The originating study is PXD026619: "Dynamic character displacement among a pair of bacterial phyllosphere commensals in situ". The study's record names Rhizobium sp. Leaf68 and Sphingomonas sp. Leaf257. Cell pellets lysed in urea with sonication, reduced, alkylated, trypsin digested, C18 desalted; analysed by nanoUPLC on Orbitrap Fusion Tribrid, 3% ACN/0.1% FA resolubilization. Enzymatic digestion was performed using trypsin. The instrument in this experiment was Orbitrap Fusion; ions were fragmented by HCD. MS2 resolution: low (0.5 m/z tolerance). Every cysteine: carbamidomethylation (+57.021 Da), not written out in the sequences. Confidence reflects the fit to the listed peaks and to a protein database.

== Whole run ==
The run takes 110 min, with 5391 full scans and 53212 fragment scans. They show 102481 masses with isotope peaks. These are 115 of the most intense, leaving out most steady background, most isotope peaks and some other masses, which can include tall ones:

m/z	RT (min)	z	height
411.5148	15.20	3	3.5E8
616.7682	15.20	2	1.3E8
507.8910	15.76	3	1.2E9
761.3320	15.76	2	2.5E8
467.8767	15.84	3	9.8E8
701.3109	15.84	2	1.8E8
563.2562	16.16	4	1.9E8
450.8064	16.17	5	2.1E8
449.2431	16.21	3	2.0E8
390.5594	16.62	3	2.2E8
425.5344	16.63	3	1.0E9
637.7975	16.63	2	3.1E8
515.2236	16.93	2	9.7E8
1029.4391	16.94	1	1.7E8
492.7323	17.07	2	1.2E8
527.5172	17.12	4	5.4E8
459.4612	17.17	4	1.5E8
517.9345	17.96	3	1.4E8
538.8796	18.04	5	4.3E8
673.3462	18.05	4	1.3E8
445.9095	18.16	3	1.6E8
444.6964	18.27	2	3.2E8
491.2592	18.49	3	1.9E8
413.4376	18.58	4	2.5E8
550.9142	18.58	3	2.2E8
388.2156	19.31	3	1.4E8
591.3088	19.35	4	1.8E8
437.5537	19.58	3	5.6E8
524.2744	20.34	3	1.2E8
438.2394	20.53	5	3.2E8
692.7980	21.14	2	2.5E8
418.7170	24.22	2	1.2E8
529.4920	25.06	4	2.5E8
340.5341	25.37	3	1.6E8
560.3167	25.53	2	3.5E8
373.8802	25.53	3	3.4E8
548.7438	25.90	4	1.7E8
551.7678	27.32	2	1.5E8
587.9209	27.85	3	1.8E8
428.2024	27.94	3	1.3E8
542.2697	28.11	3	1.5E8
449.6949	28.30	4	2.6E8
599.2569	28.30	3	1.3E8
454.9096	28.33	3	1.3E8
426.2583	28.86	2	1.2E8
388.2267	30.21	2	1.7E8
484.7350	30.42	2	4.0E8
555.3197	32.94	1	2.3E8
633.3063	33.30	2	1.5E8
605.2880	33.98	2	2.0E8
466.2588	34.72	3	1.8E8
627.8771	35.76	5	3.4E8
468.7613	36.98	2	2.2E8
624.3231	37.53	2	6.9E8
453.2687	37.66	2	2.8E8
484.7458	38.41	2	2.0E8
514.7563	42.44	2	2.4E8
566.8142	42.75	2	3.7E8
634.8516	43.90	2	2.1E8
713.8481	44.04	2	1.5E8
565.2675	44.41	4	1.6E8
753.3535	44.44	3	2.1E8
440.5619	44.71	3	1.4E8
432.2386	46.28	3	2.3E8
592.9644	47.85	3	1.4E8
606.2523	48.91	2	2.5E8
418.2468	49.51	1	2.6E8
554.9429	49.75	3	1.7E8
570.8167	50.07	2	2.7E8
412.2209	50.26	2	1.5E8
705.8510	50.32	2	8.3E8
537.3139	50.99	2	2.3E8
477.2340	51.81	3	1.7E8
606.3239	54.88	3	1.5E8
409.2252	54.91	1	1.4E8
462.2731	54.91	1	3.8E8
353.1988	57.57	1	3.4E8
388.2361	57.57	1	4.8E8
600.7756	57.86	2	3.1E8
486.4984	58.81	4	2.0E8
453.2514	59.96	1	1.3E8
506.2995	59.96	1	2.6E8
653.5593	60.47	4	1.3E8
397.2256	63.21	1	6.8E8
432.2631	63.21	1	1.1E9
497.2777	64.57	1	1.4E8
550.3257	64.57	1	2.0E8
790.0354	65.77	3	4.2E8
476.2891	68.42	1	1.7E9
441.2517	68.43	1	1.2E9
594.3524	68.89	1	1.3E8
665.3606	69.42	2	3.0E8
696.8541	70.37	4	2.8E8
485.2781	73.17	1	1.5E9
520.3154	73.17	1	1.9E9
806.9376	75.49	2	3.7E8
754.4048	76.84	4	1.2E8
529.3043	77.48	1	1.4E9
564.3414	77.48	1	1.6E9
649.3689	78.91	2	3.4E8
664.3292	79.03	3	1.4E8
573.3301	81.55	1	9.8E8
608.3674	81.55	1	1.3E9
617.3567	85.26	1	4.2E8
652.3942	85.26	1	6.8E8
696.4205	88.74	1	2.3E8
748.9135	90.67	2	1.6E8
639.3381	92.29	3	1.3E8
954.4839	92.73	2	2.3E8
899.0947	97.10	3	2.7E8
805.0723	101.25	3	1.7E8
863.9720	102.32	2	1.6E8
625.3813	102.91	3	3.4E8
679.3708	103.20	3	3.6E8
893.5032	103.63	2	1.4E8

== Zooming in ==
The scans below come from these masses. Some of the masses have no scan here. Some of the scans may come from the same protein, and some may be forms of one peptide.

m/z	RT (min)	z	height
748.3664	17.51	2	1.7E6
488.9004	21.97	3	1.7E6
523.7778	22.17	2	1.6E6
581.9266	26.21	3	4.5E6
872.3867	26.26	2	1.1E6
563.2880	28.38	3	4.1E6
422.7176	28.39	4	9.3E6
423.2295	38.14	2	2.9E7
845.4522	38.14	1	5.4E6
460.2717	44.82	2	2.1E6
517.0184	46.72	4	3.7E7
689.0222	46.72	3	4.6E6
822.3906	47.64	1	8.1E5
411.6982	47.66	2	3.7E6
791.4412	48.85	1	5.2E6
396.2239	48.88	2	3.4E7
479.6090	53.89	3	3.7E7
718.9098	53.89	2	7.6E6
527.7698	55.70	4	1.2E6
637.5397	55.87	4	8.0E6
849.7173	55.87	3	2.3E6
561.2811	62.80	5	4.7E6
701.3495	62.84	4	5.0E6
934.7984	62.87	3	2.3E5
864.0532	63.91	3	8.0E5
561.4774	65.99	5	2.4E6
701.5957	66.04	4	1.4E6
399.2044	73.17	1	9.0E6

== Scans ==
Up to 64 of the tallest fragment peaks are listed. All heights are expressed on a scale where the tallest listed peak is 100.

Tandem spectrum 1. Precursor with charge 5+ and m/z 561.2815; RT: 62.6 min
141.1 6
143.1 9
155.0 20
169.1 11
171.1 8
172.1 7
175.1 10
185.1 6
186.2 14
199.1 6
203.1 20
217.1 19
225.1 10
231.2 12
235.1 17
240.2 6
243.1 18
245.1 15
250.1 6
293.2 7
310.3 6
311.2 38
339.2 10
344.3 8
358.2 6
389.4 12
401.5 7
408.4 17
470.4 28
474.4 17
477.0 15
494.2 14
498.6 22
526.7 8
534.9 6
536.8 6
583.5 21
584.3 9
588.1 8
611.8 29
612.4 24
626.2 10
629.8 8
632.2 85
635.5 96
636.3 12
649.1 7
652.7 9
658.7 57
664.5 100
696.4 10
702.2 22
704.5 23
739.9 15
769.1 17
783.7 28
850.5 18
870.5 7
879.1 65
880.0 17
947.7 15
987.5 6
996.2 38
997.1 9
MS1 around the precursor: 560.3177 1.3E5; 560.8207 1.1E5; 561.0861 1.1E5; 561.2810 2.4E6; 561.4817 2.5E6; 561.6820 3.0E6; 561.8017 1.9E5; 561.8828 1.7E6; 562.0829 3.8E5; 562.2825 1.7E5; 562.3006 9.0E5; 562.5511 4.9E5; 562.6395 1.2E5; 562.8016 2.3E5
Explained peaks: {"175.1": "y1", "358.2": "y6++", "534.9": "y9++", "583.5": "y10++", "611.8": "y11++", "704.5": "y13++", "769.1": "y14++", "850.5": "y15++", "879.1": "y16++", "947.7": "y17++", "632.2": "y17+++", "996.2": "y18++", "664.5": "y18+++", "702.2": "y19+++", "739.9": "y20+++", "783.7": "y21+++", "186.2": "b2", "243.1": "b3", "169.1": "b2-NH3", "225.1": "b3-H2O", "339.2": "b4-NH3", "470.4": "y8++ or y13+++"}
Candidate: ANGLVMLLPHGYEGQGPEHSSARPER [confident, 99%]
Source protein: 2-oxoglutarate dehydrogenase E1 component (N4G62_02840, A0ABU5LM14, Sphingomonas sanguinis)

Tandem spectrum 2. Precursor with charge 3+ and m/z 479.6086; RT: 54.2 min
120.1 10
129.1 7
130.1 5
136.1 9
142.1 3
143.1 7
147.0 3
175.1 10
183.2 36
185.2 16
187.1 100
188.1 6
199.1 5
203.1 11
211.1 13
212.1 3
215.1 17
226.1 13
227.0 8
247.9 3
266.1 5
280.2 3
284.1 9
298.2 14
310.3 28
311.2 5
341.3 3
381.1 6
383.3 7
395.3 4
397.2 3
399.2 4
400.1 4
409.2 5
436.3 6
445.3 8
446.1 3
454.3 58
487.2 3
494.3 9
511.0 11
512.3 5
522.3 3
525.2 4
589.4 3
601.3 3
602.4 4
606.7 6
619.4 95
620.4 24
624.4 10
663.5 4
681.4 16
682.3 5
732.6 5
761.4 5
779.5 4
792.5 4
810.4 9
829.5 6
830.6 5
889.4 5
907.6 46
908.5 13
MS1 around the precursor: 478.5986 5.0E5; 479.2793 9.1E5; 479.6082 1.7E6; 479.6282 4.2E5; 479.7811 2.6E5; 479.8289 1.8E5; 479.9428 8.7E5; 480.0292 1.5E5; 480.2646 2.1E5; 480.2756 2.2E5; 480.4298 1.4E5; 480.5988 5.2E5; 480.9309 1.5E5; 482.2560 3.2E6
Explained peaks: {"147.0": "y1", "284.1": "y2", "383.3": "y3", "624.4": "y5", "681.4": "y6", "341.3": "y6++", "810.4": "y7", "907.6": "y8", "454.3": "y8++", "511.0": "y9++", "215.1": "b2", "129.1": "y1-H2O", "494.3": "y4-NH3", "792.5": "y7-H2O", "298.2": "b3-H2O", "399.2": "b4-H2O", "187.1": "a2", "682.3": "y6 M+1"}
Candidate: TLTTIPEGLQVHK [confident, 99%]
Source protein: 2-oxoglutarate dehydrogenase E1 component (N4G62_02840, A0ABU5LM14, Sphingomonas sanguinis)

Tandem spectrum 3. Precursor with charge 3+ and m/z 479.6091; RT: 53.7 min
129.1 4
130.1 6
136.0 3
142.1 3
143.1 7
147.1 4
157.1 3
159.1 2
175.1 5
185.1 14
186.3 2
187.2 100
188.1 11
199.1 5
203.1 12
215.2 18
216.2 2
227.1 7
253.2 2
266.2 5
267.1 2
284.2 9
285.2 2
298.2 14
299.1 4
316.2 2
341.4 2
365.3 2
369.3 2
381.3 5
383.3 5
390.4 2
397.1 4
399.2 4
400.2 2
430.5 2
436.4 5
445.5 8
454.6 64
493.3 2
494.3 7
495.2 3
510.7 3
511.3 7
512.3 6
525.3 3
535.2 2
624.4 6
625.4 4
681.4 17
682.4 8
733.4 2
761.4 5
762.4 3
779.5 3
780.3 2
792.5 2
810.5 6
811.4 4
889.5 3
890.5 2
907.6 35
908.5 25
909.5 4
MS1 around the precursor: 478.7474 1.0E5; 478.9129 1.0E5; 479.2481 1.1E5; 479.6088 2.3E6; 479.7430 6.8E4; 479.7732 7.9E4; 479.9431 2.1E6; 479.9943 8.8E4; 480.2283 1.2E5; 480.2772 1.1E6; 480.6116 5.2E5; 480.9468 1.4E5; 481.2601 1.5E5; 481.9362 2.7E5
The same precursor as scan 2 and at about the same time. The peaks in common include scan 2's y1, y2, y3, y5, y6, y7, y8 and y8++.
Explained peaks: {"147.1": "y1", "284.2": "y2", "383.3": "y3", "511.3": "y4", "624.4": "y5", "681.4": "y6", "810.5": "y7", "907.6": "y8", "454.6": "y8++", "215.2": "b2", "316.2": "b3", "129.1": "y1-H2O", "130.1": "y1-NH3", "365.3": "y3-H2O", "493.3": "y4-H2O", "494.3": "y4-NH3", "792.5": "y7-H2O", "889.5": "y8-H2O", "445.5": "y8-H2O++", "298.2": "b3-H2O", "399.2": "b4-H2O", "187.2": "a2", "495.2": "y4-NH3 M+1", "682.4": "y6 M+1", "811.4": "y7 M+1", "908.5": "y8 M+1"}
Candidate: TLTTIPEGLQVHK [confident, 99%]
Source protein: 2-oxoglutarate dehydrogenase E1 component (N4G62_02840, A0ABU5LM14, Sphingomonas sanguinis)

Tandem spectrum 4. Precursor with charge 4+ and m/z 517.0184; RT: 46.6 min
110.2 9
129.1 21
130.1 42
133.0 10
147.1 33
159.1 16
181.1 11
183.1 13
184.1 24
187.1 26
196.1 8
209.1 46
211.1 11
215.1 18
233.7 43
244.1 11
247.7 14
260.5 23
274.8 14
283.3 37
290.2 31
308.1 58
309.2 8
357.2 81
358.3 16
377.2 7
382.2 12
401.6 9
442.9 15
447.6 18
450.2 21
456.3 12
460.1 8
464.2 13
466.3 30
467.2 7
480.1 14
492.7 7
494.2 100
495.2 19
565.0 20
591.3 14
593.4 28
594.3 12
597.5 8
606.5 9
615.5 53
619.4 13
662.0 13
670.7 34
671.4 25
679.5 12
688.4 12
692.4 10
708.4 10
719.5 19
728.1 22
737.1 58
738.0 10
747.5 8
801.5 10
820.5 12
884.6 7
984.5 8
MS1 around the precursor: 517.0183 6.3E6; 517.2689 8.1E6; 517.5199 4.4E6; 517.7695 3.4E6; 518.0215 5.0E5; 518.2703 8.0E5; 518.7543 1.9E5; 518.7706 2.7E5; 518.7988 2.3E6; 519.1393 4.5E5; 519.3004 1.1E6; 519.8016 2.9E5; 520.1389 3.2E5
Explained peaks: {"147.1": "y1", "357.2": "y3", "456.3": "y4", "619.4": "y5", "747.5": "y6", "884.6": "y7", "442.9": "y7++", "565.0": "y9++", "377.2": "y9+++", "615.5": "y10++", "679.5": "y11++", "737.1": "y12++", "209.1": "b2", "308.1": "b3", "494.2": "b4", "247.7": "b4++", "593.4": "b5", "708.4": "b6", "591.3": "b10++", "130.1": "y1-NH3", "606.5": "y10-H2O++", "290.2": "b3-H2O", "181.1": "a2", "466.3": "a4", "159.1": "Imm-W", "358.3": "y3 M+1", "495.2": "b4 M+1", "594.3": "b5 M+1"}
Candidate: HAVWVDQTDEHKYVPLK [confident, 99%]
Source protein: 2-oxoglutarate dehydrogenase E1 component (N4G62_02840, A0ABU5LM14, Sphingomonas sanguinis)

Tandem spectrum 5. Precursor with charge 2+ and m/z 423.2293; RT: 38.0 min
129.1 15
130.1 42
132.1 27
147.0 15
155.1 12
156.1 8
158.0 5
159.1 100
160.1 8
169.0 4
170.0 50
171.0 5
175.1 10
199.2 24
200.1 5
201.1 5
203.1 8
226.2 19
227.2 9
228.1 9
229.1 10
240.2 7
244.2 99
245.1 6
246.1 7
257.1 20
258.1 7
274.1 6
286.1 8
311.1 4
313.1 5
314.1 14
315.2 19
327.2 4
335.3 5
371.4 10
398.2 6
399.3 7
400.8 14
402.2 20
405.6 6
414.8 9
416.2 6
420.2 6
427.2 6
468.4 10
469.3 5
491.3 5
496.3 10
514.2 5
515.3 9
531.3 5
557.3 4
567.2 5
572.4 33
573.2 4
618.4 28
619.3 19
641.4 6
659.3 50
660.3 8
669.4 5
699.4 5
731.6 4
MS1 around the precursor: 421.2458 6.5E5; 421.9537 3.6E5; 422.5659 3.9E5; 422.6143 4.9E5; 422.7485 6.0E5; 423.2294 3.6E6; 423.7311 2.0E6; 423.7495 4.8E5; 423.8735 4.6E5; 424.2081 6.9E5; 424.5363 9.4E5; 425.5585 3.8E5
Explained peaks: {"147.0": "y1", "244.2": "y2", "315.2": "y3", "402.2": "y4", "515.3": "y5", "572.4": "y6", "659.3": "y7", "274.1": "b2", "531.3": "b5", "699.4": "b7", "129.1": "y1-H2O", "130.1": "y1-NH3", "226.2": "y2-H2O", "641.4": "y7-H2O", "313.1": "b3-H2O", "246.1": "a2", "416.2": "a4", "660.3": "y7 M+1"}
Candidate: WSGLSAPK [confident, 99%]
Source protein: 2-oxoglutarate dehydrogenase E1 component (N4G62_02840, A0ABU5LM14, Sphingomonas sanguinis)

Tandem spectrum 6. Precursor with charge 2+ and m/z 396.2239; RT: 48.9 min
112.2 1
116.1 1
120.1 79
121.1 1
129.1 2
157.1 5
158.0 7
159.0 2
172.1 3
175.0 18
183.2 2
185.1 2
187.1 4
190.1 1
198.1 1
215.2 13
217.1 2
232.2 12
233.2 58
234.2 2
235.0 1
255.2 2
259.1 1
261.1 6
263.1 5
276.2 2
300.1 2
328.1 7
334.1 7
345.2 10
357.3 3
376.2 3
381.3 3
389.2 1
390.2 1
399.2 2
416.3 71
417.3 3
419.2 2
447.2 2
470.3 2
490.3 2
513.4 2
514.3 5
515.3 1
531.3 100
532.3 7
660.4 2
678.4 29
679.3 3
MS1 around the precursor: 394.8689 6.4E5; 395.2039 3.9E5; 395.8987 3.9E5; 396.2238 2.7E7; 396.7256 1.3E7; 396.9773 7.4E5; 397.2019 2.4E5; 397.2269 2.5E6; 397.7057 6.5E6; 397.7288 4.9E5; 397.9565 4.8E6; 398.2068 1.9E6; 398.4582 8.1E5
Explained peaks: {"175.0": "y1", "232.2": "y2", "345.2": "y3", "416.3": "y4", "531.3": "y5", "678.4": "y6", "261.1": "b2", "376.2": "b3", "157.1": "y1-H2O", "158.0": "y1-NH3", "215.2": "y2-NH3", "328.1": "y3-NH3", "399.2": "y4-NH3", "514.3": "y5-NH3", "660.4": "y6-H2O", "233.2": "a2", "120.1": "Imm-F", "417.3": "y4 M+1", "515.3": "y5-NH3 M+1", "532.3": "y5 M+1", "679.3": "y6 M+1"}
Candidate: LFDAIGR [confident, 98%]
Source protein: 2-oxoglutarate dehydrogenase E1 component (N4G62_02840, A0ABU5LM14, Sphingomonas sanguinis)

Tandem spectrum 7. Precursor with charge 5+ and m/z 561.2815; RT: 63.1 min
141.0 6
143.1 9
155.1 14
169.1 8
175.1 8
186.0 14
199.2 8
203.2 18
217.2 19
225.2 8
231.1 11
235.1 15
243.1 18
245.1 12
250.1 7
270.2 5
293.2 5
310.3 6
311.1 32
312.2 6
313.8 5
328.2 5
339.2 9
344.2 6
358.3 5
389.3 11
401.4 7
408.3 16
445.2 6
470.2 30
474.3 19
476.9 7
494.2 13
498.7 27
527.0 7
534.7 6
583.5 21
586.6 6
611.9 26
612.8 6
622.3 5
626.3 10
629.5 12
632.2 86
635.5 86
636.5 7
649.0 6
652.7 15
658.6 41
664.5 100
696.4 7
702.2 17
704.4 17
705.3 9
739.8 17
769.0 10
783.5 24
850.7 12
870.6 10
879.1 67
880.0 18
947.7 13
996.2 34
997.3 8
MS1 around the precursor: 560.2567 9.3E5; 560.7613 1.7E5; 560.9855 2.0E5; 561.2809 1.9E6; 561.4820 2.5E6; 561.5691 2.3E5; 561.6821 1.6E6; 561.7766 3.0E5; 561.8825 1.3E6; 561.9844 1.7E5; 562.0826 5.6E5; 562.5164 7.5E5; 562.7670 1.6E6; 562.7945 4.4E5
Same precursor as scan 1 and at about the same time. The peaks in common include scan 1's y16++, y17++, y17+++, y18++, y18+++, y19+++, y20+++ and y21+++.
Explained peaks: {"175.1": "y1", "358.3": "y6++", "534.7": "y9++", "583.5": "y10++", "611.9": "y11++", "704.4": "y13++", "769.0": "y14++", "850.7": "y15++", "879.1": "y16++", "947.7": "y17++", "632.2": "y17+++", "996.2": "y18++", "664.5": "y18+++", "702.2": "y19+++", "739.8": "y20+++", "783.5": "y21+++", "186.0": "b2", "243.1": "b3", "169.1": "b2-NH3", "225.2": "b3-H2O", "339.2": "b4-NH3", "328.2": "a4", "470.2": "y13+++ or y8++"}
Candidate: ANGLVMLLPHGYEGQGPEHSSARPER [confident, 99%]
Source protein: 2-oxoglutarate dehydrogenase E1 component (N4G62_02840, A0ABU5LM14, Sphingomonas sanguinis)

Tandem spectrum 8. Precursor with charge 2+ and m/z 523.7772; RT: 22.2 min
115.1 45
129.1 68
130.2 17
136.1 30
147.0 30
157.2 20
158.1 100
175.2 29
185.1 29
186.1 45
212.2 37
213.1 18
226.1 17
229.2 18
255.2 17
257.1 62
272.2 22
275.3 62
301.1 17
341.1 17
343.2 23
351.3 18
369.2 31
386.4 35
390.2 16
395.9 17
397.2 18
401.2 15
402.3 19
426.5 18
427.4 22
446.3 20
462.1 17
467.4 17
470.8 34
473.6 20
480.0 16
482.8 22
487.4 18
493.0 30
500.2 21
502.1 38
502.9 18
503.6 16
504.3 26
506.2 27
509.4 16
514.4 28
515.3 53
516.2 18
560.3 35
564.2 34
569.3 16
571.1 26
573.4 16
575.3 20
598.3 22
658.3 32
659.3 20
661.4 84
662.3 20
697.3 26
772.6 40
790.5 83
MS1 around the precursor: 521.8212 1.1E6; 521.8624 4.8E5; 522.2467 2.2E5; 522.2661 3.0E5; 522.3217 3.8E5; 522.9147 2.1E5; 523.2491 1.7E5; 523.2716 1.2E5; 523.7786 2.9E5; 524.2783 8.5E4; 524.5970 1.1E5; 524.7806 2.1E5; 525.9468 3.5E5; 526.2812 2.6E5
Explained peaks: {"147.0": "y1", "275.3": "y2", "390.2": "y3", "560.3": "y5", "661.4": "y6", "790.5": "y7", "395.9": "y7++", "158.1": "b1", "257.1": "b2", "129.1": "y1-H2O", "369.2": "b3-NH3", "229.2": "a2", "662.3": "y6 M+1"}
Candidate: [+43.0058]-NVETGLDKK [probable, 90%]
Source protein: 2-oxoglutarate dehydrogenase E1 component (N4G62_02840, A0ABU5LM14, Sphingomonas sanguinis)

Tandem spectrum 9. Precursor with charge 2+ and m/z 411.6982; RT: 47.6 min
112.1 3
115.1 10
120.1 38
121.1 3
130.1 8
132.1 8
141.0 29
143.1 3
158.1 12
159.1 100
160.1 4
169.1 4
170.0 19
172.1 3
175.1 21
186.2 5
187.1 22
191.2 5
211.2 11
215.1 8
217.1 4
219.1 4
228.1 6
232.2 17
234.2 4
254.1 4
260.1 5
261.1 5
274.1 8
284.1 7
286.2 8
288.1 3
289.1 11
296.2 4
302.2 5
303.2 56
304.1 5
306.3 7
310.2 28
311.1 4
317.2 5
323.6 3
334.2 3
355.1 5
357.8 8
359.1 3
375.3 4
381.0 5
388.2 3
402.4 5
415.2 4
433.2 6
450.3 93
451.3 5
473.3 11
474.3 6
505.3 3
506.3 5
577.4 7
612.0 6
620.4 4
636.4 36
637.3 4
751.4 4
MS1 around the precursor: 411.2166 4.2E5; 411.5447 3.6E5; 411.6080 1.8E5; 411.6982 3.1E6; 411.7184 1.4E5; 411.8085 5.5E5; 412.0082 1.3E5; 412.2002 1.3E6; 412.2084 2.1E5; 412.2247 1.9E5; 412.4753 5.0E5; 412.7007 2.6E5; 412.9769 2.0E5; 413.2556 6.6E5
Explained peaks: {"175.1": "y1", "232.2": "y2", "303.2": "y3", "450.3": "y4", "636.4": "y5", "751.4": "y6", "187.1": "b2", "158.1": "y1-NH3", "215.1": "y2-NH3", "286.2": "y3-NH3", "433.2": "y4-NH3", "169.1": "b2-H2O", "170.0": "b2-NH3", "355.1": "b3-H2O", "120.1": "Imm-F", "451.3": "y4 M+1", "637.3": "y5 M+1"}
Candidate: ADWFAGR [confident, 98%]
Source protein: 2-oxoglutarate dehydrogenase E1 component (N4G62_02840, A0ABU5LM14, Sphingomonas sanguinis)

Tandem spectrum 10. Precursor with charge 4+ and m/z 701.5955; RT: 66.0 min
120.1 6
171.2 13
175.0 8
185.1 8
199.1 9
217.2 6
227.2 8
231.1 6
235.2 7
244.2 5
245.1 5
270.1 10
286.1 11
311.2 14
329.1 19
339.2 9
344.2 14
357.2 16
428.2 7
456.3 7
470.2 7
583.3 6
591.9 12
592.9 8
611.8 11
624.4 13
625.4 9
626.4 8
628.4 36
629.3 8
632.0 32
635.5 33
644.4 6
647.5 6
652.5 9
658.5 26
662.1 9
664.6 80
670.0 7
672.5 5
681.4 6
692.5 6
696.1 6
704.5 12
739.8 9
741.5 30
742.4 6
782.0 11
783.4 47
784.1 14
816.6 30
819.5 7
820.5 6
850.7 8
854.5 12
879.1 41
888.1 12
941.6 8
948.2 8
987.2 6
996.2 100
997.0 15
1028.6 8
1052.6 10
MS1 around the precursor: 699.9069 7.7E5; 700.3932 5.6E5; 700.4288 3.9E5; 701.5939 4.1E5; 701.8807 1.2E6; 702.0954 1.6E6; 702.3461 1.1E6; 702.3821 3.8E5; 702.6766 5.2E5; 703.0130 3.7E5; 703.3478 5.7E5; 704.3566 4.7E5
Relative to scan 1, this peptide measures about 0.98 Da heavier. Shared peaks include that scan's y13++, y15++, y16++, y17+++, y18++, y18+++, y20+++ and y21+++.
Explained peaks: {"175.0": "y1", "628.4": "y5", "583.3": "y10++", "611.8": "y11++", "704.5": "y13++", "850.7": "y15++", "879.1": "y16++", "632.0": "y17+++", "996.2": "y18++", "664.6": "y18+++", "1052.6": "y19++", "739.8": "y20+++", "783.4": "y21+++", "816.6": "y22+++", "244.2": "b3", "357.2": "b4", "456.3": "b5", "286.1": "y2-H2O", "227.2": "b3-NH3", "339.2": "b4-H2O", "329.1": "a4", "428.2": "a5", "629.3": "y5 M+1"}
Candidate: AN[+0.9840]GLVMLLPHGYEGQGPEHSSARPER [probable, 95%]
Source protein: 2-oxoglutarate dehydrogenase E1 component (N4G62_02840, A0ABU5LM14, Sphingomonas sanguinis)

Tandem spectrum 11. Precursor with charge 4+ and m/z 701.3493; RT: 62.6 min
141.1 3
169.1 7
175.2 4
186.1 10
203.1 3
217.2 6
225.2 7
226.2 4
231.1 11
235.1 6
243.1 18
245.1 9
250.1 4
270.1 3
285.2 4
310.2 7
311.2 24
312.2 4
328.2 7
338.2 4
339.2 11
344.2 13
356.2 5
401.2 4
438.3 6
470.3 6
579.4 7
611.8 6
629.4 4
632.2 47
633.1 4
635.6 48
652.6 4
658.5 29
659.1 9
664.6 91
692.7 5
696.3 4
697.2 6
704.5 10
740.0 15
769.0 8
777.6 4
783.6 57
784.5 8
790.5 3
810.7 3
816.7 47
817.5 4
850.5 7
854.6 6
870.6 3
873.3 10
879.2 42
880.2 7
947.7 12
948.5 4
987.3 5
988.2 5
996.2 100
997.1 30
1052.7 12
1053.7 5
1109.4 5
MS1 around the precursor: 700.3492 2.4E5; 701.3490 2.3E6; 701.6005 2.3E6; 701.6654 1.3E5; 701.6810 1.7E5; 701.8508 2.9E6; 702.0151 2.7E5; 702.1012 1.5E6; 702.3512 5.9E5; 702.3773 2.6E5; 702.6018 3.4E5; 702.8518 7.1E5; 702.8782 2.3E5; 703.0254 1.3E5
The same neutral mass as scan 1, at another charge and at about the same time. Recurring here: that scan's y15++, y16++, y17++, y17+++, y18++, y18+++, y20+++ and y21+++.
Explained peaks: {"175.2": "y1", "401.2": "y3", "611.8": "y11++", "704.5": "y13++", "769.0": "y14++", "850.5": "y15++", "879.2": "y16++", "947.7": "y17++", "632.2": "y17+++", "996.2": "y18++", "664.6": "y18+++", "1052.7": "y19++", "740.0": "y20+++", "783.6": "y21+++", "816.7": "y22+++", "873.3": "y24+++", "186.1": "b2", "243.1": "b3", "356.2": "b4", "658.5": "y18-H2O+++", "169.1": "b2-NH3", "225.2": "b3-H2O", "338.2": "b4-H2O", "339.2": "b4-NH3", "438.3": "b5-NH3"}
Candidate: ANGLVMLLPHGYEGQGPEHSSARPER [confident, 99%]
Source protein: 2-oxoglutarate dehydrogenase E1 component (N4G62_02840, A0ABU5LM14, Sphingomonas sanguinis)

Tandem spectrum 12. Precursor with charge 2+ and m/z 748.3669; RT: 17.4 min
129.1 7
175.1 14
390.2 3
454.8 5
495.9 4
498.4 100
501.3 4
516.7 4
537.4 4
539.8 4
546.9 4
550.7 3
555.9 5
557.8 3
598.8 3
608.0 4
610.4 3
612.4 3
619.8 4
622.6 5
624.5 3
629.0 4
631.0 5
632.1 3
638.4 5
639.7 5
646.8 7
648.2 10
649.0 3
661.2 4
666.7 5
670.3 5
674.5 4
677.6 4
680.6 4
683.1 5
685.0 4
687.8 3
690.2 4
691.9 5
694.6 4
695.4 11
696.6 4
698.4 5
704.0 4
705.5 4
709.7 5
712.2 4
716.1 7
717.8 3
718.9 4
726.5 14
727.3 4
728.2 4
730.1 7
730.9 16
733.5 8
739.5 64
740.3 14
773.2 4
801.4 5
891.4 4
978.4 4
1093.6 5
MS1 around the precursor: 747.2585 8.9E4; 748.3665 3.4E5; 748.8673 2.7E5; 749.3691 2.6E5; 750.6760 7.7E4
Explained peaks: {"175.1": "y1", "390.2": "y3", "537.4": "y4", "638.4": "y5", "695.4": "y6", "498.4": "y9++", "648.2": "y12++", "501.3": "b5", "801.4": "b8", "891.4": "y8-NH3", "978.4": "y9-NH3", "1093.6": "y10-NH3", "739.5": "p-H2O++", "696.6": "y6 M+1"}
Candidate: LSGQDSGRGTFSQR [confident, 99%]
Source protein: 2-oxoglutarate dehydrogenase E1 component (N4G62_02840, A0ABU5LM14, Sphingomonas sanguinis)

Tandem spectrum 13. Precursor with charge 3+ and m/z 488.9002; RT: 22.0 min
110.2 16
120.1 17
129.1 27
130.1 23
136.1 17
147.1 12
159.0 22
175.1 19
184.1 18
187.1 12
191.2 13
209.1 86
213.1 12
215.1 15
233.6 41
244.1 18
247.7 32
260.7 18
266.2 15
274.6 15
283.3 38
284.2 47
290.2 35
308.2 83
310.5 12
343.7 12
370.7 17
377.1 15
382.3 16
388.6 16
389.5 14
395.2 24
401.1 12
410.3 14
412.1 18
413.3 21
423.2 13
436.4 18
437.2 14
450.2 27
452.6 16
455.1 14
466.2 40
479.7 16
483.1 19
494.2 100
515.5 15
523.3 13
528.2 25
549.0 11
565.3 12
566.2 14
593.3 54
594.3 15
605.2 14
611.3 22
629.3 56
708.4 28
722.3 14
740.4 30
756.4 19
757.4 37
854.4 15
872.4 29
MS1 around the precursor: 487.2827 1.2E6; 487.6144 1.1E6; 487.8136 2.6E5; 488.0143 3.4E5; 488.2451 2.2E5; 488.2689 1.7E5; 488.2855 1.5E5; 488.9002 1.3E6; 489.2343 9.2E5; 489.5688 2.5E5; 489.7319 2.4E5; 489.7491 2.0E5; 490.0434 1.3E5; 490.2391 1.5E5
Compared with scan 4, this peptide measures about 600.37 Da lighter. Recurring here: that scan's b2, b3, b4, b4++, b5, b6 and y1. Shifted by that mass: that scan's y7 to 284.2 (y2 here).
Explained peaks: {"147.1": "y1", "284.2": "y2", "413.3": "y3", "528.2": "y4", "629.3": "y5", "757.4": "y6", "872.4": "y7", "209.1": "b2", "308.2": "b3", "494.2": "b4", "247.7": "b4++", "593.3": "b5", "708.4": "b6", "129.1": "y1-H2O", "266.2": "y2-H2O", "395.2": "y3-H2O", "611.3": "y5-H2O", "290.2": "b3-H2O", "466.2": "a4", "565.3": "a5", "483.1": "p-H2O+++", "159.0": "Imm-W", "594.3": "b5 M+1"}
Candidate: HAVWVDQTDEHK [confident, 99%]
Source protein: 2-oxoglutarate dehydrogenase E1 component (N4G62_02840, A0ABU5LM14, Sphingomonas sanguinis)

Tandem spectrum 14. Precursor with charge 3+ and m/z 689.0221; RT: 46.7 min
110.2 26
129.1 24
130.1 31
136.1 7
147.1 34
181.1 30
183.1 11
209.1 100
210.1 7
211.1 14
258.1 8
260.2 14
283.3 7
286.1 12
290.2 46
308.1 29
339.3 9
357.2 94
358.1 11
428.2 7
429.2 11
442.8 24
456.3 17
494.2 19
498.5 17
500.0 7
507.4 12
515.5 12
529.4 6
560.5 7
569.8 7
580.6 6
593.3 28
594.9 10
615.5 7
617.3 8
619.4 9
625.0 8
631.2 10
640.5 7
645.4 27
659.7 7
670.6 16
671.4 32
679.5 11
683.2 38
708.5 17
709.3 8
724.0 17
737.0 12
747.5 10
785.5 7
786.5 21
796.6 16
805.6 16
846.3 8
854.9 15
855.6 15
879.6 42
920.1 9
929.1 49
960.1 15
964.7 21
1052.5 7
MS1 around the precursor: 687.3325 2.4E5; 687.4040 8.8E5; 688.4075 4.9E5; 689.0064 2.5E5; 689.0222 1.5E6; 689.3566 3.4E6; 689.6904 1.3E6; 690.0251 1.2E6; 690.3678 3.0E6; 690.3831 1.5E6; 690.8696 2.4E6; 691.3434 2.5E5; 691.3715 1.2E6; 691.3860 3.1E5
Same neutral mass as scan 4, at another charge and at about the same time. Recurring here: that scan's y3, y4, y5, y6, y7++, y10++, y11++ and y12++.
Explained peaks: {"147.1": "y1", "260.2": "y2", "357.2": "y3", "456.3": "y4", "619.4": "y5", "747.5": "y6", "442.8": "y7++", "507.4": "y8++", "615.5": "y10++", "679.5": "y11++", "737.0": "y12++", "786.5": "y13++", "879.6": "y14++", "929.1": "y15++", "964.7": "y16++", "209.1": "b2", "308.1": "b3", "494.2": "b4", "593.3": "b5", "708.5": "b6", "1052.5": "b9", "659.7": "b11++", "724.0": "b12++", "805.6": "b13++", "854.9": "b14++", "960.1": "b16++", "129.1": "y1-H2O", "130.1": "y1-NH3", "920.1": "y15-H2O++", "290.2": "b3-H2O", "796.6": "b13-H2O++", "181.1": "a2", "683.2": "p-H2O+++", "136.1": "Imm-Y", "358.1": "y3 M+1", "709.3": "b6 M+1"}
Candidate: HAVWVDQTDEHKYVPLK [confident, 99%]
Source protein: 2-oxoglutarate dehydrogenase E1 component (N4G62_02840, A0ABU5LM14, Sphingomonas sanguinis)

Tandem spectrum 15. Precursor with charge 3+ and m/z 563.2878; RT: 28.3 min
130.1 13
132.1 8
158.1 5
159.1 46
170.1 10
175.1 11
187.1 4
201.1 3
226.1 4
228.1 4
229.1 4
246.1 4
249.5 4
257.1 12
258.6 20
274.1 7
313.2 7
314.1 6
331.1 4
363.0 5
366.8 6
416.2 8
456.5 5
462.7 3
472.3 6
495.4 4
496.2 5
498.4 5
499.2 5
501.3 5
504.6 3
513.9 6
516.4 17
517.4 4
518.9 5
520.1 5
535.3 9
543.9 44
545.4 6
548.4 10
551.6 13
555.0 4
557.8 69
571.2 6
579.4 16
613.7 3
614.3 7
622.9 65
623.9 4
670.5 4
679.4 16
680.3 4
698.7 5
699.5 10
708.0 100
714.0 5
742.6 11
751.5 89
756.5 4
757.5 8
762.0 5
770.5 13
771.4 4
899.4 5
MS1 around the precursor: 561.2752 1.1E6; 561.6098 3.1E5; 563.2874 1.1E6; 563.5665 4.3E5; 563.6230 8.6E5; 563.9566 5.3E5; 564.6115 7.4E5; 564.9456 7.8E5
Explained peaks: {"175.1": "y1", "516.4": "y4", "258.6": "y4++", "543.9": "y9++", "579.4": "y10++", "622.9": "y11++", "708.0": "y13++", "751.5": "y14++", "274.1": "b2", "757.5": "b14++", "158.1": "y1-NH3", "742.6": "y14-H2O++", "246.1": "a2", "535.3": "y9-NH3++ or y9-H2O++", "679.4": "y12++ or b13++", "557.8": "p-H2O+++", "159.1": "Imm-W", "517.4": "y4 M+1"}
Candidate: WSGLSAPKETDQGRR [confident, 99%]
Source protein: 2-oxoglutarate dehydrogenase E1 component (N4G62_02840, A0ABU5LM14, Sphingomonas sanguinis)

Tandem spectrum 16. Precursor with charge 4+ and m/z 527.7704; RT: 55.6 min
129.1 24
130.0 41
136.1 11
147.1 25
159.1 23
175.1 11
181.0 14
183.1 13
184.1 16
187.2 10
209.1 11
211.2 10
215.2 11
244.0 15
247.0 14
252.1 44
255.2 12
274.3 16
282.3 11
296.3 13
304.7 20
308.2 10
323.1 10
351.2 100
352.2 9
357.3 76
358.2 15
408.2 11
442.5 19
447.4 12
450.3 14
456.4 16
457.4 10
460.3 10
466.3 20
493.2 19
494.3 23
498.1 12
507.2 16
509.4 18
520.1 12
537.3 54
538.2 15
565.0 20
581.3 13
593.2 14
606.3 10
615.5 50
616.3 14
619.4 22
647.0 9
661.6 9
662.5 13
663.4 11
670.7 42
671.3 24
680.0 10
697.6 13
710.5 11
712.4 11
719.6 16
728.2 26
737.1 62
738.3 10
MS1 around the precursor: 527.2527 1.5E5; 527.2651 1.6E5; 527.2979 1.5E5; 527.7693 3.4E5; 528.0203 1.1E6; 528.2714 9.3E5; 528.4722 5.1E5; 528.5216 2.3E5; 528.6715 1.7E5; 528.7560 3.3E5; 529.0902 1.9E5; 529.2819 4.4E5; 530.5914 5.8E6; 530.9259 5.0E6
Relative to scan 4, the neutral mass is about 43.01 Da heavier. The peaks in common include scan 4's y1, y3, y4, y5, y9++, y10++ and y12++. Moved by the same mass: that scan's b2 to 252.1, b3 to 351.2, b4 to 537.3.
Explained peaks: {"147.1": "y1", "357.3": "y3", "456.4": "y4", "619.4": "y5", "507.2": "y8++", "565.0": "y9++", "615.5": "y10++", "737.1": "y12++", "181.0": "b1", "252.1": "b2", "351.2": "b3", "537.3": "b4", "129.1": "y1-H2O", "323.1": "a3", "136.1": "Imm-Y", "159.1": "Imm-W", "352.2": "b3 M+1", "358.2": "y3 M+1", "538.2": "b4 M+1"}
Candidate: [+43.0058]-HAVWVDQTDEHKYVPLK [probable, 90%]
Source protein: 2-oxoglutarate dehydrogenase E1 component (N4G62_02840, A0ABU5LM14, Sphingomonas sanguinis)

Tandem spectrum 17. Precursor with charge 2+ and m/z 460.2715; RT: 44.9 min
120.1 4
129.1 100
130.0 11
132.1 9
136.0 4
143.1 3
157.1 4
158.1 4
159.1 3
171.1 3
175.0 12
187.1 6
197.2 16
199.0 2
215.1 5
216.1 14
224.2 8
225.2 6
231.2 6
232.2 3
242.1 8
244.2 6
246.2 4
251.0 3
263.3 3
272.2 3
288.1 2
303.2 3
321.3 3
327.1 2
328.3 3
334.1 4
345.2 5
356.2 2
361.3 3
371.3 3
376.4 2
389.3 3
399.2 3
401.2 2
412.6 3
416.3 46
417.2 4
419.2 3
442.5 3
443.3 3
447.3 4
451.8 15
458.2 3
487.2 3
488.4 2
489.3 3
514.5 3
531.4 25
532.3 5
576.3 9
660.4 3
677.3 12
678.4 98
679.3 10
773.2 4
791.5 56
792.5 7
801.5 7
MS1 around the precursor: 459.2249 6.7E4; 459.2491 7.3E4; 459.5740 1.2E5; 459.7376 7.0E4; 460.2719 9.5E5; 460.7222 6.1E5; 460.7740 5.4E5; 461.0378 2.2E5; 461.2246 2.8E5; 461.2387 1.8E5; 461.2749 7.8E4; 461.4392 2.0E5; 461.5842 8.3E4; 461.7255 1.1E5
Compared with scan 6, this peptide measures about 128.10 Da heavier. Shared peaks include scan 6's y1, y2, y3, y4, y5 and y6. Moved by the same mass: scan 6's b2 to 389.3 (b3 here).
Explained peaks: {"175.0": "y1", "232.2": "y2", "345.2": "y3", "416.3": "y4", "531.4": "y5", "678.4": "y6", "791.5": "y7", "242.1": "b2", "389.3": "b3", "157.1": "y1-H2O", "158.1": "y1-NH3", "215.1": "y2-NH3", "399.2": "y4-NH3", "224.2": "b2-H2O", "371.3": "b3-H2O", "487.2": "b4-NH3", "361.3": "a3", "120.1": "Imm-F", "417.2": "y4 M+1", "532.3": "y5 M+1", "679.3": "y6 M+1", "792.5": "y7 M+1"}
Candidate: KLFDAIGR [confident, 99%]
Source protein: 2-oxoglutarate dehydrogenase E1 component (N4G62_02840, A0ABU5LM14, Sphingomonas sanguinis)

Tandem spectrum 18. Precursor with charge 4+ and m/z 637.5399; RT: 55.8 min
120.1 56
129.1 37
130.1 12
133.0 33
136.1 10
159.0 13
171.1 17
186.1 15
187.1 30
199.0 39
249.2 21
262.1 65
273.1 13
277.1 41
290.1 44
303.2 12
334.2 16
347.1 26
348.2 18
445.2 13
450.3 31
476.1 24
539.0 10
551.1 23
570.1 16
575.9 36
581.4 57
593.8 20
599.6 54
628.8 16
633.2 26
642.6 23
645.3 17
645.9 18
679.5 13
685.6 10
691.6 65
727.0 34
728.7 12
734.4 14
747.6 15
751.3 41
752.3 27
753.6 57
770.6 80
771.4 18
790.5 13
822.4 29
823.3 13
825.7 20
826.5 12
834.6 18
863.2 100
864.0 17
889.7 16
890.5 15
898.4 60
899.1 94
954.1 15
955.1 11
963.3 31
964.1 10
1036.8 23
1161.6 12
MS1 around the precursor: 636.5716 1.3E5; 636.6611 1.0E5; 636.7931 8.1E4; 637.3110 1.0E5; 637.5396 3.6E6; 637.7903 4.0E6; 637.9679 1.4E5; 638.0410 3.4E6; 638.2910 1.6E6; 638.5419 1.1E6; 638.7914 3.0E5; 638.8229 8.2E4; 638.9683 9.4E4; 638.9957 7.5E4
Relative to scan 9, the neutral mass is about 1724.75 Da heavier. The peaks in common include that scan's y3, y4 and y6.
Explained peaks: {"303.2": "y3", "450.3": "y4", "751.3": "y6", "822.4": "y7", "1161.6": "y10", "581.4": "y10++", "645.3": "y11++", "727.0": "y12++", "770.6": "y13++", "834.6": "y14++", "863.2": "y15++", "898.4": "y16++", "963.3": "y17++", "642.6": "y17+++", "1036.8": "y18++", "691.6": "y18+++", "753.6": "y20+++", "290.1": "b2", "347.1": "b3", "476.1": "b4", "899.1": "b16++", "954.1": "y17-H2O++", "133.0": "a1", "262.1": "a2", "575.9": "y15+++ or b15+++", "599.6": "y16+++ or b16+++", "790.5": "b14-H2O++ or y21-H2O+++", "633.2": "p-H2O++++", "120.1": "Imm-F", "136.1": "Imm-Y", "159.0": "Imm-W"}
Candidate: CEGEFEAGQSYKPNKADWFAGR [confident, 99%]
Source protein: 2-oxoglutarate dehydrogenase E1 component (N4G62_02840, A0ABU5LM14, Sphingomonas sanguinis)

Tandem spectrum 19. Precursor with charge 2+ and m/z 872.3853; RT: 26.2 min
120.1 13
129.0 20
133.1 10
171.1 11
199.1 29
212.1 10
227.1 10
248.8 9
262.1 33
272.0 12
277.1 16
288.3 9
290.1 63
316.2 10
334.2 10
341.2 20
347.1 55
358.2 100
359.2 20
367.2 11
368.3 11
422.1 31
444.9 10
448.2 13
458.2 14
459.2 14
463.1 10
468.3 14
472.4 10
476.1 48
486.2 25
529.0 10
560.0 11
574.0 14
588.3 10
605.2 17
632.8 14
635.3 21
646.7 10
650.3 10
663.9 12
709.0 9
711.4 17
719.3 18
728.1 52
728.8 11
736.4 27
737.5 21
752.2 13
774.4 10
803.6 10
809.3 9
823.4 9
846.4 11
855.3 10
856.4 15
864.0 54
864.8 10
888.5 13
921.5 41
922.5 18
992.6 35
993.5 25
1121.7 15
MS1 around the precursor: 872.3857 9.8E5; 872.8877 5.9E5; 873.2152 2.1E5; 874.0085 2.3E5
Compared with scan 18, the neutral mass is about 803.37 Da lighter. The peaks in common include that scan's b2, b3 and b4. Moved by the same mass: scan 18's y10 to 358.2 (y3 here).
Explained peaks: {"358.2": "y3", "486.2": "y4", "736.4": "y6", "921.5": "y8", "992.6": "y9", "1121.7": "y10", "728.1": "y13++", "290.1": "b2", "347.1": "b3", "476.1": "b4", "752.2": "b6", "823.4": "b7", "341.2": "y3-NH3", "468.3": "y4-H2O", "846.4": "y7-H2O", "458.2": "b4-H2O", "605.2": "b5-H2O", "133.1": "a1", "262.1": "a2", "448.2": "a4", "120.1": "Imm-F", "359.2": "y3 M+1", "922.5": "y8 M+1", "993.5": "y9 M+1"}
Candidate: CEGEFEAGQSYKPNK [confident, 99%]
Source protein: 2-oxoglutarate dehydrogenase E1 component (N4G62_02840, A0ABU5LM14, Sphingomonas sanguinis)

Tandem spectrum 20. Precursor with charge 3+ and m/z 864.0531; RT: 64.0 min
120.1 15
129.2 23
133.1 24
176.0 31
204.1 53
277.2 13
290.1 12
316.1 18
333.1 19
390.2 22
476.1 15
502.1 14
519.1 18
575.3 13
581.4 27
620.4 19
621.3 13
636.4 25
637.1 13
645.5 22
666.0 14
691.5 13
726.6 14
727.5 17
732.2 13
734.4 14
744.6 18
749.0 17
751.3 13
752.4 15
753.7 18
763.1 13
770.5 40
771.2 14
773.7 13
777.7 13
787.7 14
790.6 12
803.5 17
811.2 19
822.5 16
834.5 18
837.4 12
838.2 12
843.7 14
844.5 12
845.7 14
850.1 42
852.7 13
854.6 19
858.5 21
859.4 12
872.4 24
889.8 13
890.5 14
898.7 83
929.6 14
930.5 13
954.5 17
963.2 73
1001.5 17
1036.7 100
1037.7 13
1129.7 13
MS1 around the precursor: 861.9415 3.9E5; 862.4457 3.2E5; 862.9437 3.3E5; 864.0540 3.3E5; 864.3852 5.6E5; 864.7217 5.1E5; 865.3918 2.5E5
Against scan 18, this peptide measures about 43.01 Da heavier. Shared peaks include that scan's y7, y10++, y11++, y13++, y14++, y16++, y17++ and y18++. Moved by the same mass: scan 18's b2 to 333.1, b3 to 390.2, b4 to 519.1.
Explained peaks: {"636.4": "y5", "751.3": "y6", "822.5": "y7", "581.4": "y10++", "645.5": "y11++", "770.5": "y13++", "834.5": "y14++", "898.7": "y16++", "963.2": "y17++", "1036.7": "y18++", "1129.7": "y20++", "204.1": "b1", "333.1": "b2", "390.2": "b3", "519.1": "b4", "176.0": "a1", "734.4": "y19+++ or y6-NH3", "120.1": "Imm-F"}
Candidate: [+43.0058]-CEGEFEAGQSYKPNKADWFAGR [probable, 90%]
Source protein: 2-oxoglutarate dehydrogenase E1 component (N4G62_02840, A0ABU5LM14, Sphingomonas sanguinis)

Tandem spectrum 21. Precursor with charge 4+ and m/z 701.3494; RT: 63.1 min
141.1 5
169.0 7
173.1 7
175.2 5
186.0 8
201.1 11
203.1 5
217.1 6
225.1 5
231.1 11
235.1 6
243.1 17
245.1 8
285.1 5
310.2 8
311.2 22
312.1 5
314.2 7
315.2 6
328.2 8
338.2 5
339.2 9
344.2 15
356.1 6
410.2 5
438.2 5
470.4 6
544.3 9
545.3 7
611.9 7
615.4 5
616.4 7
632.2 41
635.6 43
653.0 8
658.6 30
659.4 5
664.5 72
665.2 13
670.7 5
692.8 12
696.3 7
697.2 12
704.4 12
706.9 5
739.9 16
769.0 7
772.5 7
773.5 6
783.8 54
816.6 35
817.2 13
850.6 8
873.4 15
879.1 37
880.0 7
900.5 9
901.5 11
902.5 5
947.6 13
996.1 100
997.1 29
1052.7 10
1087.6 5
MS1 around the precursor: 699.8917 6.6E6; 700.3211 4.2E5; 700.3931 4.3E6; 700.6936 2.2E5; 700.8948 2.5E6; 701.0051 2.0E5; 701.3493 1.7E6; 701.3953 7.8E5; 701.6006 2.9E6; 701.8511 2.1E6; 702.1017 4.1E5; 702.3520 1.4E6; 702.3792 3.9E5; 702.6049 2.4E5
Same precursor as scan 11 and at about the same time. Shared peaks include that scan's y17+++, y18++, y18+++, y19++, y20+++, y21+++, y22+++ and y24+++.
Explained peaks: {"175.2": "y1", "201.1": "y3++", "611.9": "y11++", "704.4": "y13++", "769.0": "y14++", "850.6": "y15++", "879.1": "y16++", "947.6": "y17++", "632.2": "y17+++", "996.1": "y18++", "664.5": "y18+++", "1052.7": "y19++", "739.9": "y20+++", "783.8": "y21+++", "816.6": "y22+++", "873.4": "y24+++", "186.0": "b2", "243.1": "b3", "356.1": "b4", "169.0": "b2-NH3", "225.1": "b3-H2O", "338.2": "b4-H2O", "339.2": "b4-NH3", "438.2": "b5-NH3", "328.2": "a4"}
Candidate: ANGLVMLLPHGYEGQGPEHSSARPER [confident, 99%]
Source protein: 2-oxoglutarate dehydrogenase E1 component (N4G62_02840, A0ABU5LM14, Sphingomonas sanguinis)

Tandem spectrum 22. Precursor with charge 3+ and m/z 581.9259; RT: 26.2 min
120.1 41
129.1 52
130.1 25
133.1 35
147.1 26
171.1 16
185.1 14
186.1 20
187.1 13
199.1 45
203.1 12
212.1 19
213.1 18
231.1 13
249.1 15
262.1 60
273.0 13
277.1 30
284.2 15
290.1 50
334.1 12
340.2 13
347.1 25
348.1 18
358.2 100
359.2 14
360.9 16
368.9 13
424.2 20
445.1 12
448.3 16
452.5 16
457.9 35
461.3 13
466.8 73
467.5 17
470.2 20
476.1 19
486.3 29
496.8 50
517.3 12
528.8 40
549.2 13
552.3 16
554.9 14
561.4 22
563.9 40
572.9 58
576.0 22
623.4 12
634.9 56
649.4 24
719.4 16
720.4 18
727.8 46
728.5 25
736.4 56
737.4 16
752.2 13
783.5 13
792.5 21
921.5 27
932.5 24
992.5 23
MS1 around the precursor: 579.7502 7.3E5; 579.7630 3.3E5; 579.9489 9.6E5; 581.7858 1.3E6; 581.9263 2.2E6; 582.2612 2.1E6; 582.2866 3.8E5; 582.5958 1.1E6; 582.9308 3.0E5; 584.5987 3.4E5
The same neutral mass as scan 19, in a different charge state and at about the same time. Recurring here: that scan's b4, b6, y3, y4, y6, y8, y9 and y13++.
Explained peaks: {"147.1": "y1", "358.2": "y3", "486.3": "y4", "649.4": "y5", "736.4": "y6", "921.5": "y8", "461.3": "y8++", "992.5": "y9", "496.8": "y9++", "561.4": "y10++", "634.9": "y11++", "466.8": "y12+++", "727.8": "y13++", "792.5": "y14++", "528.8": "y14+++", "290.1": "b2", "347.1": "b3", "476.1": "b4", "752.2": "b6", "129.1": "y1-H2O", "340.2": "y3-H2O", "133.1": "a1", "262.1": "a2", "576.0": "p-H2O+++", "120.1": "Imm-F", "359.2": "y3 M+1", "737.4": "y6 M+1"}
Candidate: CEGEFEAGQSYKPNK [confident, 99%]
Source protein: 2-oxoglutarate dehydrogenase E1 component (N4G62_02840, A0ABU5LM14, Sphingomonas sanguinis)

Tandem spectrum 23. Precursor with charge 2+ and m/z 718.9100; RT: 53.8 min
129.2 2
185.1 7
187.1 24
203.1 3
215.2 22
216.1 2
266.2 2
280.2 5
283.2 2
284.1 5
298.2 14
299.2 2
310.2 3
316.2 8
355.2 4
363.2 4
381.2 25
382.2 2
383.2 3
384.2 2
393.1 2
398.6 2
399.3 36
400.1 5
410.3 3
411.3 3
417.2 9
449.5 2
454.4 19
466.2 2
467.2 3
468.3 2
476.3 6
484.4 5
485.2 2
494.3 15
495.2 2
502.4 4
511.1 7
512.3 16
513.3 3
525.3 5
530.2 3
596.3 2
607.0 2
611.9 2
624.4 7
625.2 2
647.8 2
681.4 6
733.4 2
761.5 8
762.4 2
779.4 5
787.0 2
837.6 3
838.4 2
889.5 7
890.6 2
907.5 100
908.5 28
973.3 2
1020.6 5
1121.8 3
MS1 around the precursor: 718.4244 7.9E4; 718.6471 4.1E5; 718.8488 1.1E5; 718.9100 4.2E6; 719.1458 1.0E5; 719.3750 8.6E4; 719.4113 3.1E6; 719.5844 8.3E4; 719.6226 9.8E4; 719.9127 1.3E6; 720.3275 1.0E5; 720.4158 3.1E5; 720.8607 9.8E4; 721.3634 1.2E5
The same neutral mass as scan 3, at another charge and at about the same time. The peaks in common include scan 3's b2, b3, y2, y3, y5, y6, y8 and y8++.
Explained peaks: {"284.1": "y2", "383.2": "y3", "624.4": "y5", "681.4": "y6", "907.5": "y8", "454.4": "y8++", "1020.6": "y9", "611.9": "y11++", "215.2": "b2", "316.2": "b3", "417.2": "b4", "530.2": "b5", "266.2": "y2-H2O", "494.3": "y4-NH3", "889.5": "y8-H2O", "298.2": "b3-H2O", "399.3": "b4-H2O", "512.3": "b5-H2O", "187.1": "a2", "502.4": "a5", "495.2": "y4-NH3 M+1", "625.2": "y5 M+1", "890.6": "y8-H2O M+1"}
Candidate: TLTTIPEGLQVHK [confident, 99%]
Source protein: 2-oxoglutarate dehydrogenase E1 component (N4G62_02840, A0ABU5LM14, Sphingomonas sanguinis)

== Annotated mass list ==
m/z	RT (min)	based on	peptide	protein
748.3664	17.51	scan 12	LSGQDSGRGTFSQR	2-oxoglutarate dehydrogenase E1 component (A0ABU5LM14)
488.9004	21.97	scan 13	HAVWVDQTDEHK	2-oxoglutarate dehydrogenase E1 component (A0ABU5LM14)
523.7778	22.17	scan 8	[+43.0058]-NVETGLDKK	2-oxoglutarate dehydrogenase E1 component (A0ABU5LM14)
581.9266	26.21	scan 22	CEGEFEAGQSYKPNK	2-oxoglutarate dehydrogenase E1 component (A0ABU5LM14)
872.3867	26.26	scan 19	CEGEFEAGQSYKPNK	2-oxoglutarate dehydrogenase E1 component (A0ABU5LM14)
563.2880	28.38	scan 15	WSGLSAPKETDQGRR	2-oxoglutarate dehydrogenase E1 component (A0ABU5LM14)
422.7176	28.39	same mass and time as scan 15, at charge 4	WSGLSAPKETDQGRR	2-oxoglutarate dehydrogenase E1 component (A0ABU5LM14)
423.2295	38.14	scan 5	WSGLSAPK	2-oxoglutarate dehydrogenase E1 component (A0ABU5LM14)
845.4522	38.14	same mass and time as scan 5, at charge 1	WSGLSAPK	2-oxoglutarate dehydrogenase E1 component (A0ABU5LM14)
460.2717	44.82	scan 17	KLFDAIGR	2-oxoglutarate dehydrogenase E1 component (A0ABU5LM14)
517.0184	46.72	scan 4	HAVWVDQTDEHKYVPLK	2-oxoglutarate dehydrogenase E1 component (A0ABU5LM14)
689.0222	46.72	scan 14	HAVWVDQTDEHKYVPLK	2-oxoglutarate dehydrogenase E1 component (A0ABU5LM14)
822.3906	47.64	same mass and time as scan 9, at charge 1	ADWFAGR	2-oxoglutarate dehydrogenase E1 component (A0ABU5LM14)
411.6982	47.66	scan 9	ADWFAGR	2-oxoglutarate dehydrogenase E1 component (A0ABU5LM14)
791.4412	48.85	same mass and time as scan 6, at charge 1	LFDAIGR	2-oxoglutarate dehydrogenase E1 component (A0ABU5LM14)
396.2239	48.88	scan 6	LFDAIGR	2-oxoglutarate dehydrogenase E1 component (A0ABU5LM14)
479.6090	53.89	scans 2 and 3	TLTTIPEGLQVHK	2-oxoglutarate dehydrogenase E1 component (A0ABU5LM14)
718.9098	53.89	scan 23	TLTTIPEGLQVHK	2-oxoglutarate dehydrogenase E1 component (A0ABU5LM14)
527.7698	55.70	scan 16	[+43.0058]-HAVWVDQTDEHKYVPLK	2-oxoglutarate dehydrogenase E1 component (A0ABU5LM14)
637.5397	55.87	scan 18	CEGEFEAGQSYKPNKADWFAGR	2-oxoglutarate dehydrogenase E1 component (A0ABU5LM14)
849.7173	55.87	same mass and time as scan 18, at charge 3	CEGEFEAGQSYKPNKADWFAGR	2-oxoglutarate dehydrogenase E1 component (A0ABU5LM14)
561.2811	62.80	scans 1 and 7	ANGLVMLLPHGYEGQGPEHSSARPER	2-oxoglutarate dehydrogenase E1 component (A0ABU5LM14)
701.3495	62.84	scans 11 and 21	ANGLVMLLPHGYEGQGPEHSSARPER	2-oxoglutarate dehydrogenase E1 component (A0ABU5LM14)
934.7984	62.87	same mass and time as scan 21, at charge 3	ANGLVMLLPHGYEGQGPEHSSARPER	2-oxoglutarate dehydrogenase E1 component (A0ABU5LM14)
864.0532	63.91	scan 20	[+43.0058]-CEGEFEAGQSYKPNKADWFAGR	2-oxoglutarate dehydrogenase E1 component (A0ABU5LM14)
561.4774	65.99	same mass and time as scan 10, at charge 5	AN[+0.9840]GLVMLLPHGYEGQGPEHSSARPER	2-oxoglutarate dehydrogenase E1 component (A0ABU5LM14)
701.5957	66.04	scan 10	AN[+0.9840]GLVMLLPHGYEGQGPEHSSARPER	2-oxoglutarate dehydrogenase E1 component (A0ABU5LM14)
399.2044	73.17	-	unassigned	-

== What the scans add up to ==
- Scans 1, 2, 3, 4, 5, 6, 7, 8, 9, 10, 11, 12, 13, 14, 15, 16, 17, 18, 19, 20, 21, 22 and 23: 13 peptides of 2-oxoglutarate dehydrogenase E1 component (N4G62_02840, A0ABU5LM14, Sphingomonas sanguinis). These scans cover residues 538-603, 644-674 and 740-765 of its 992 residues.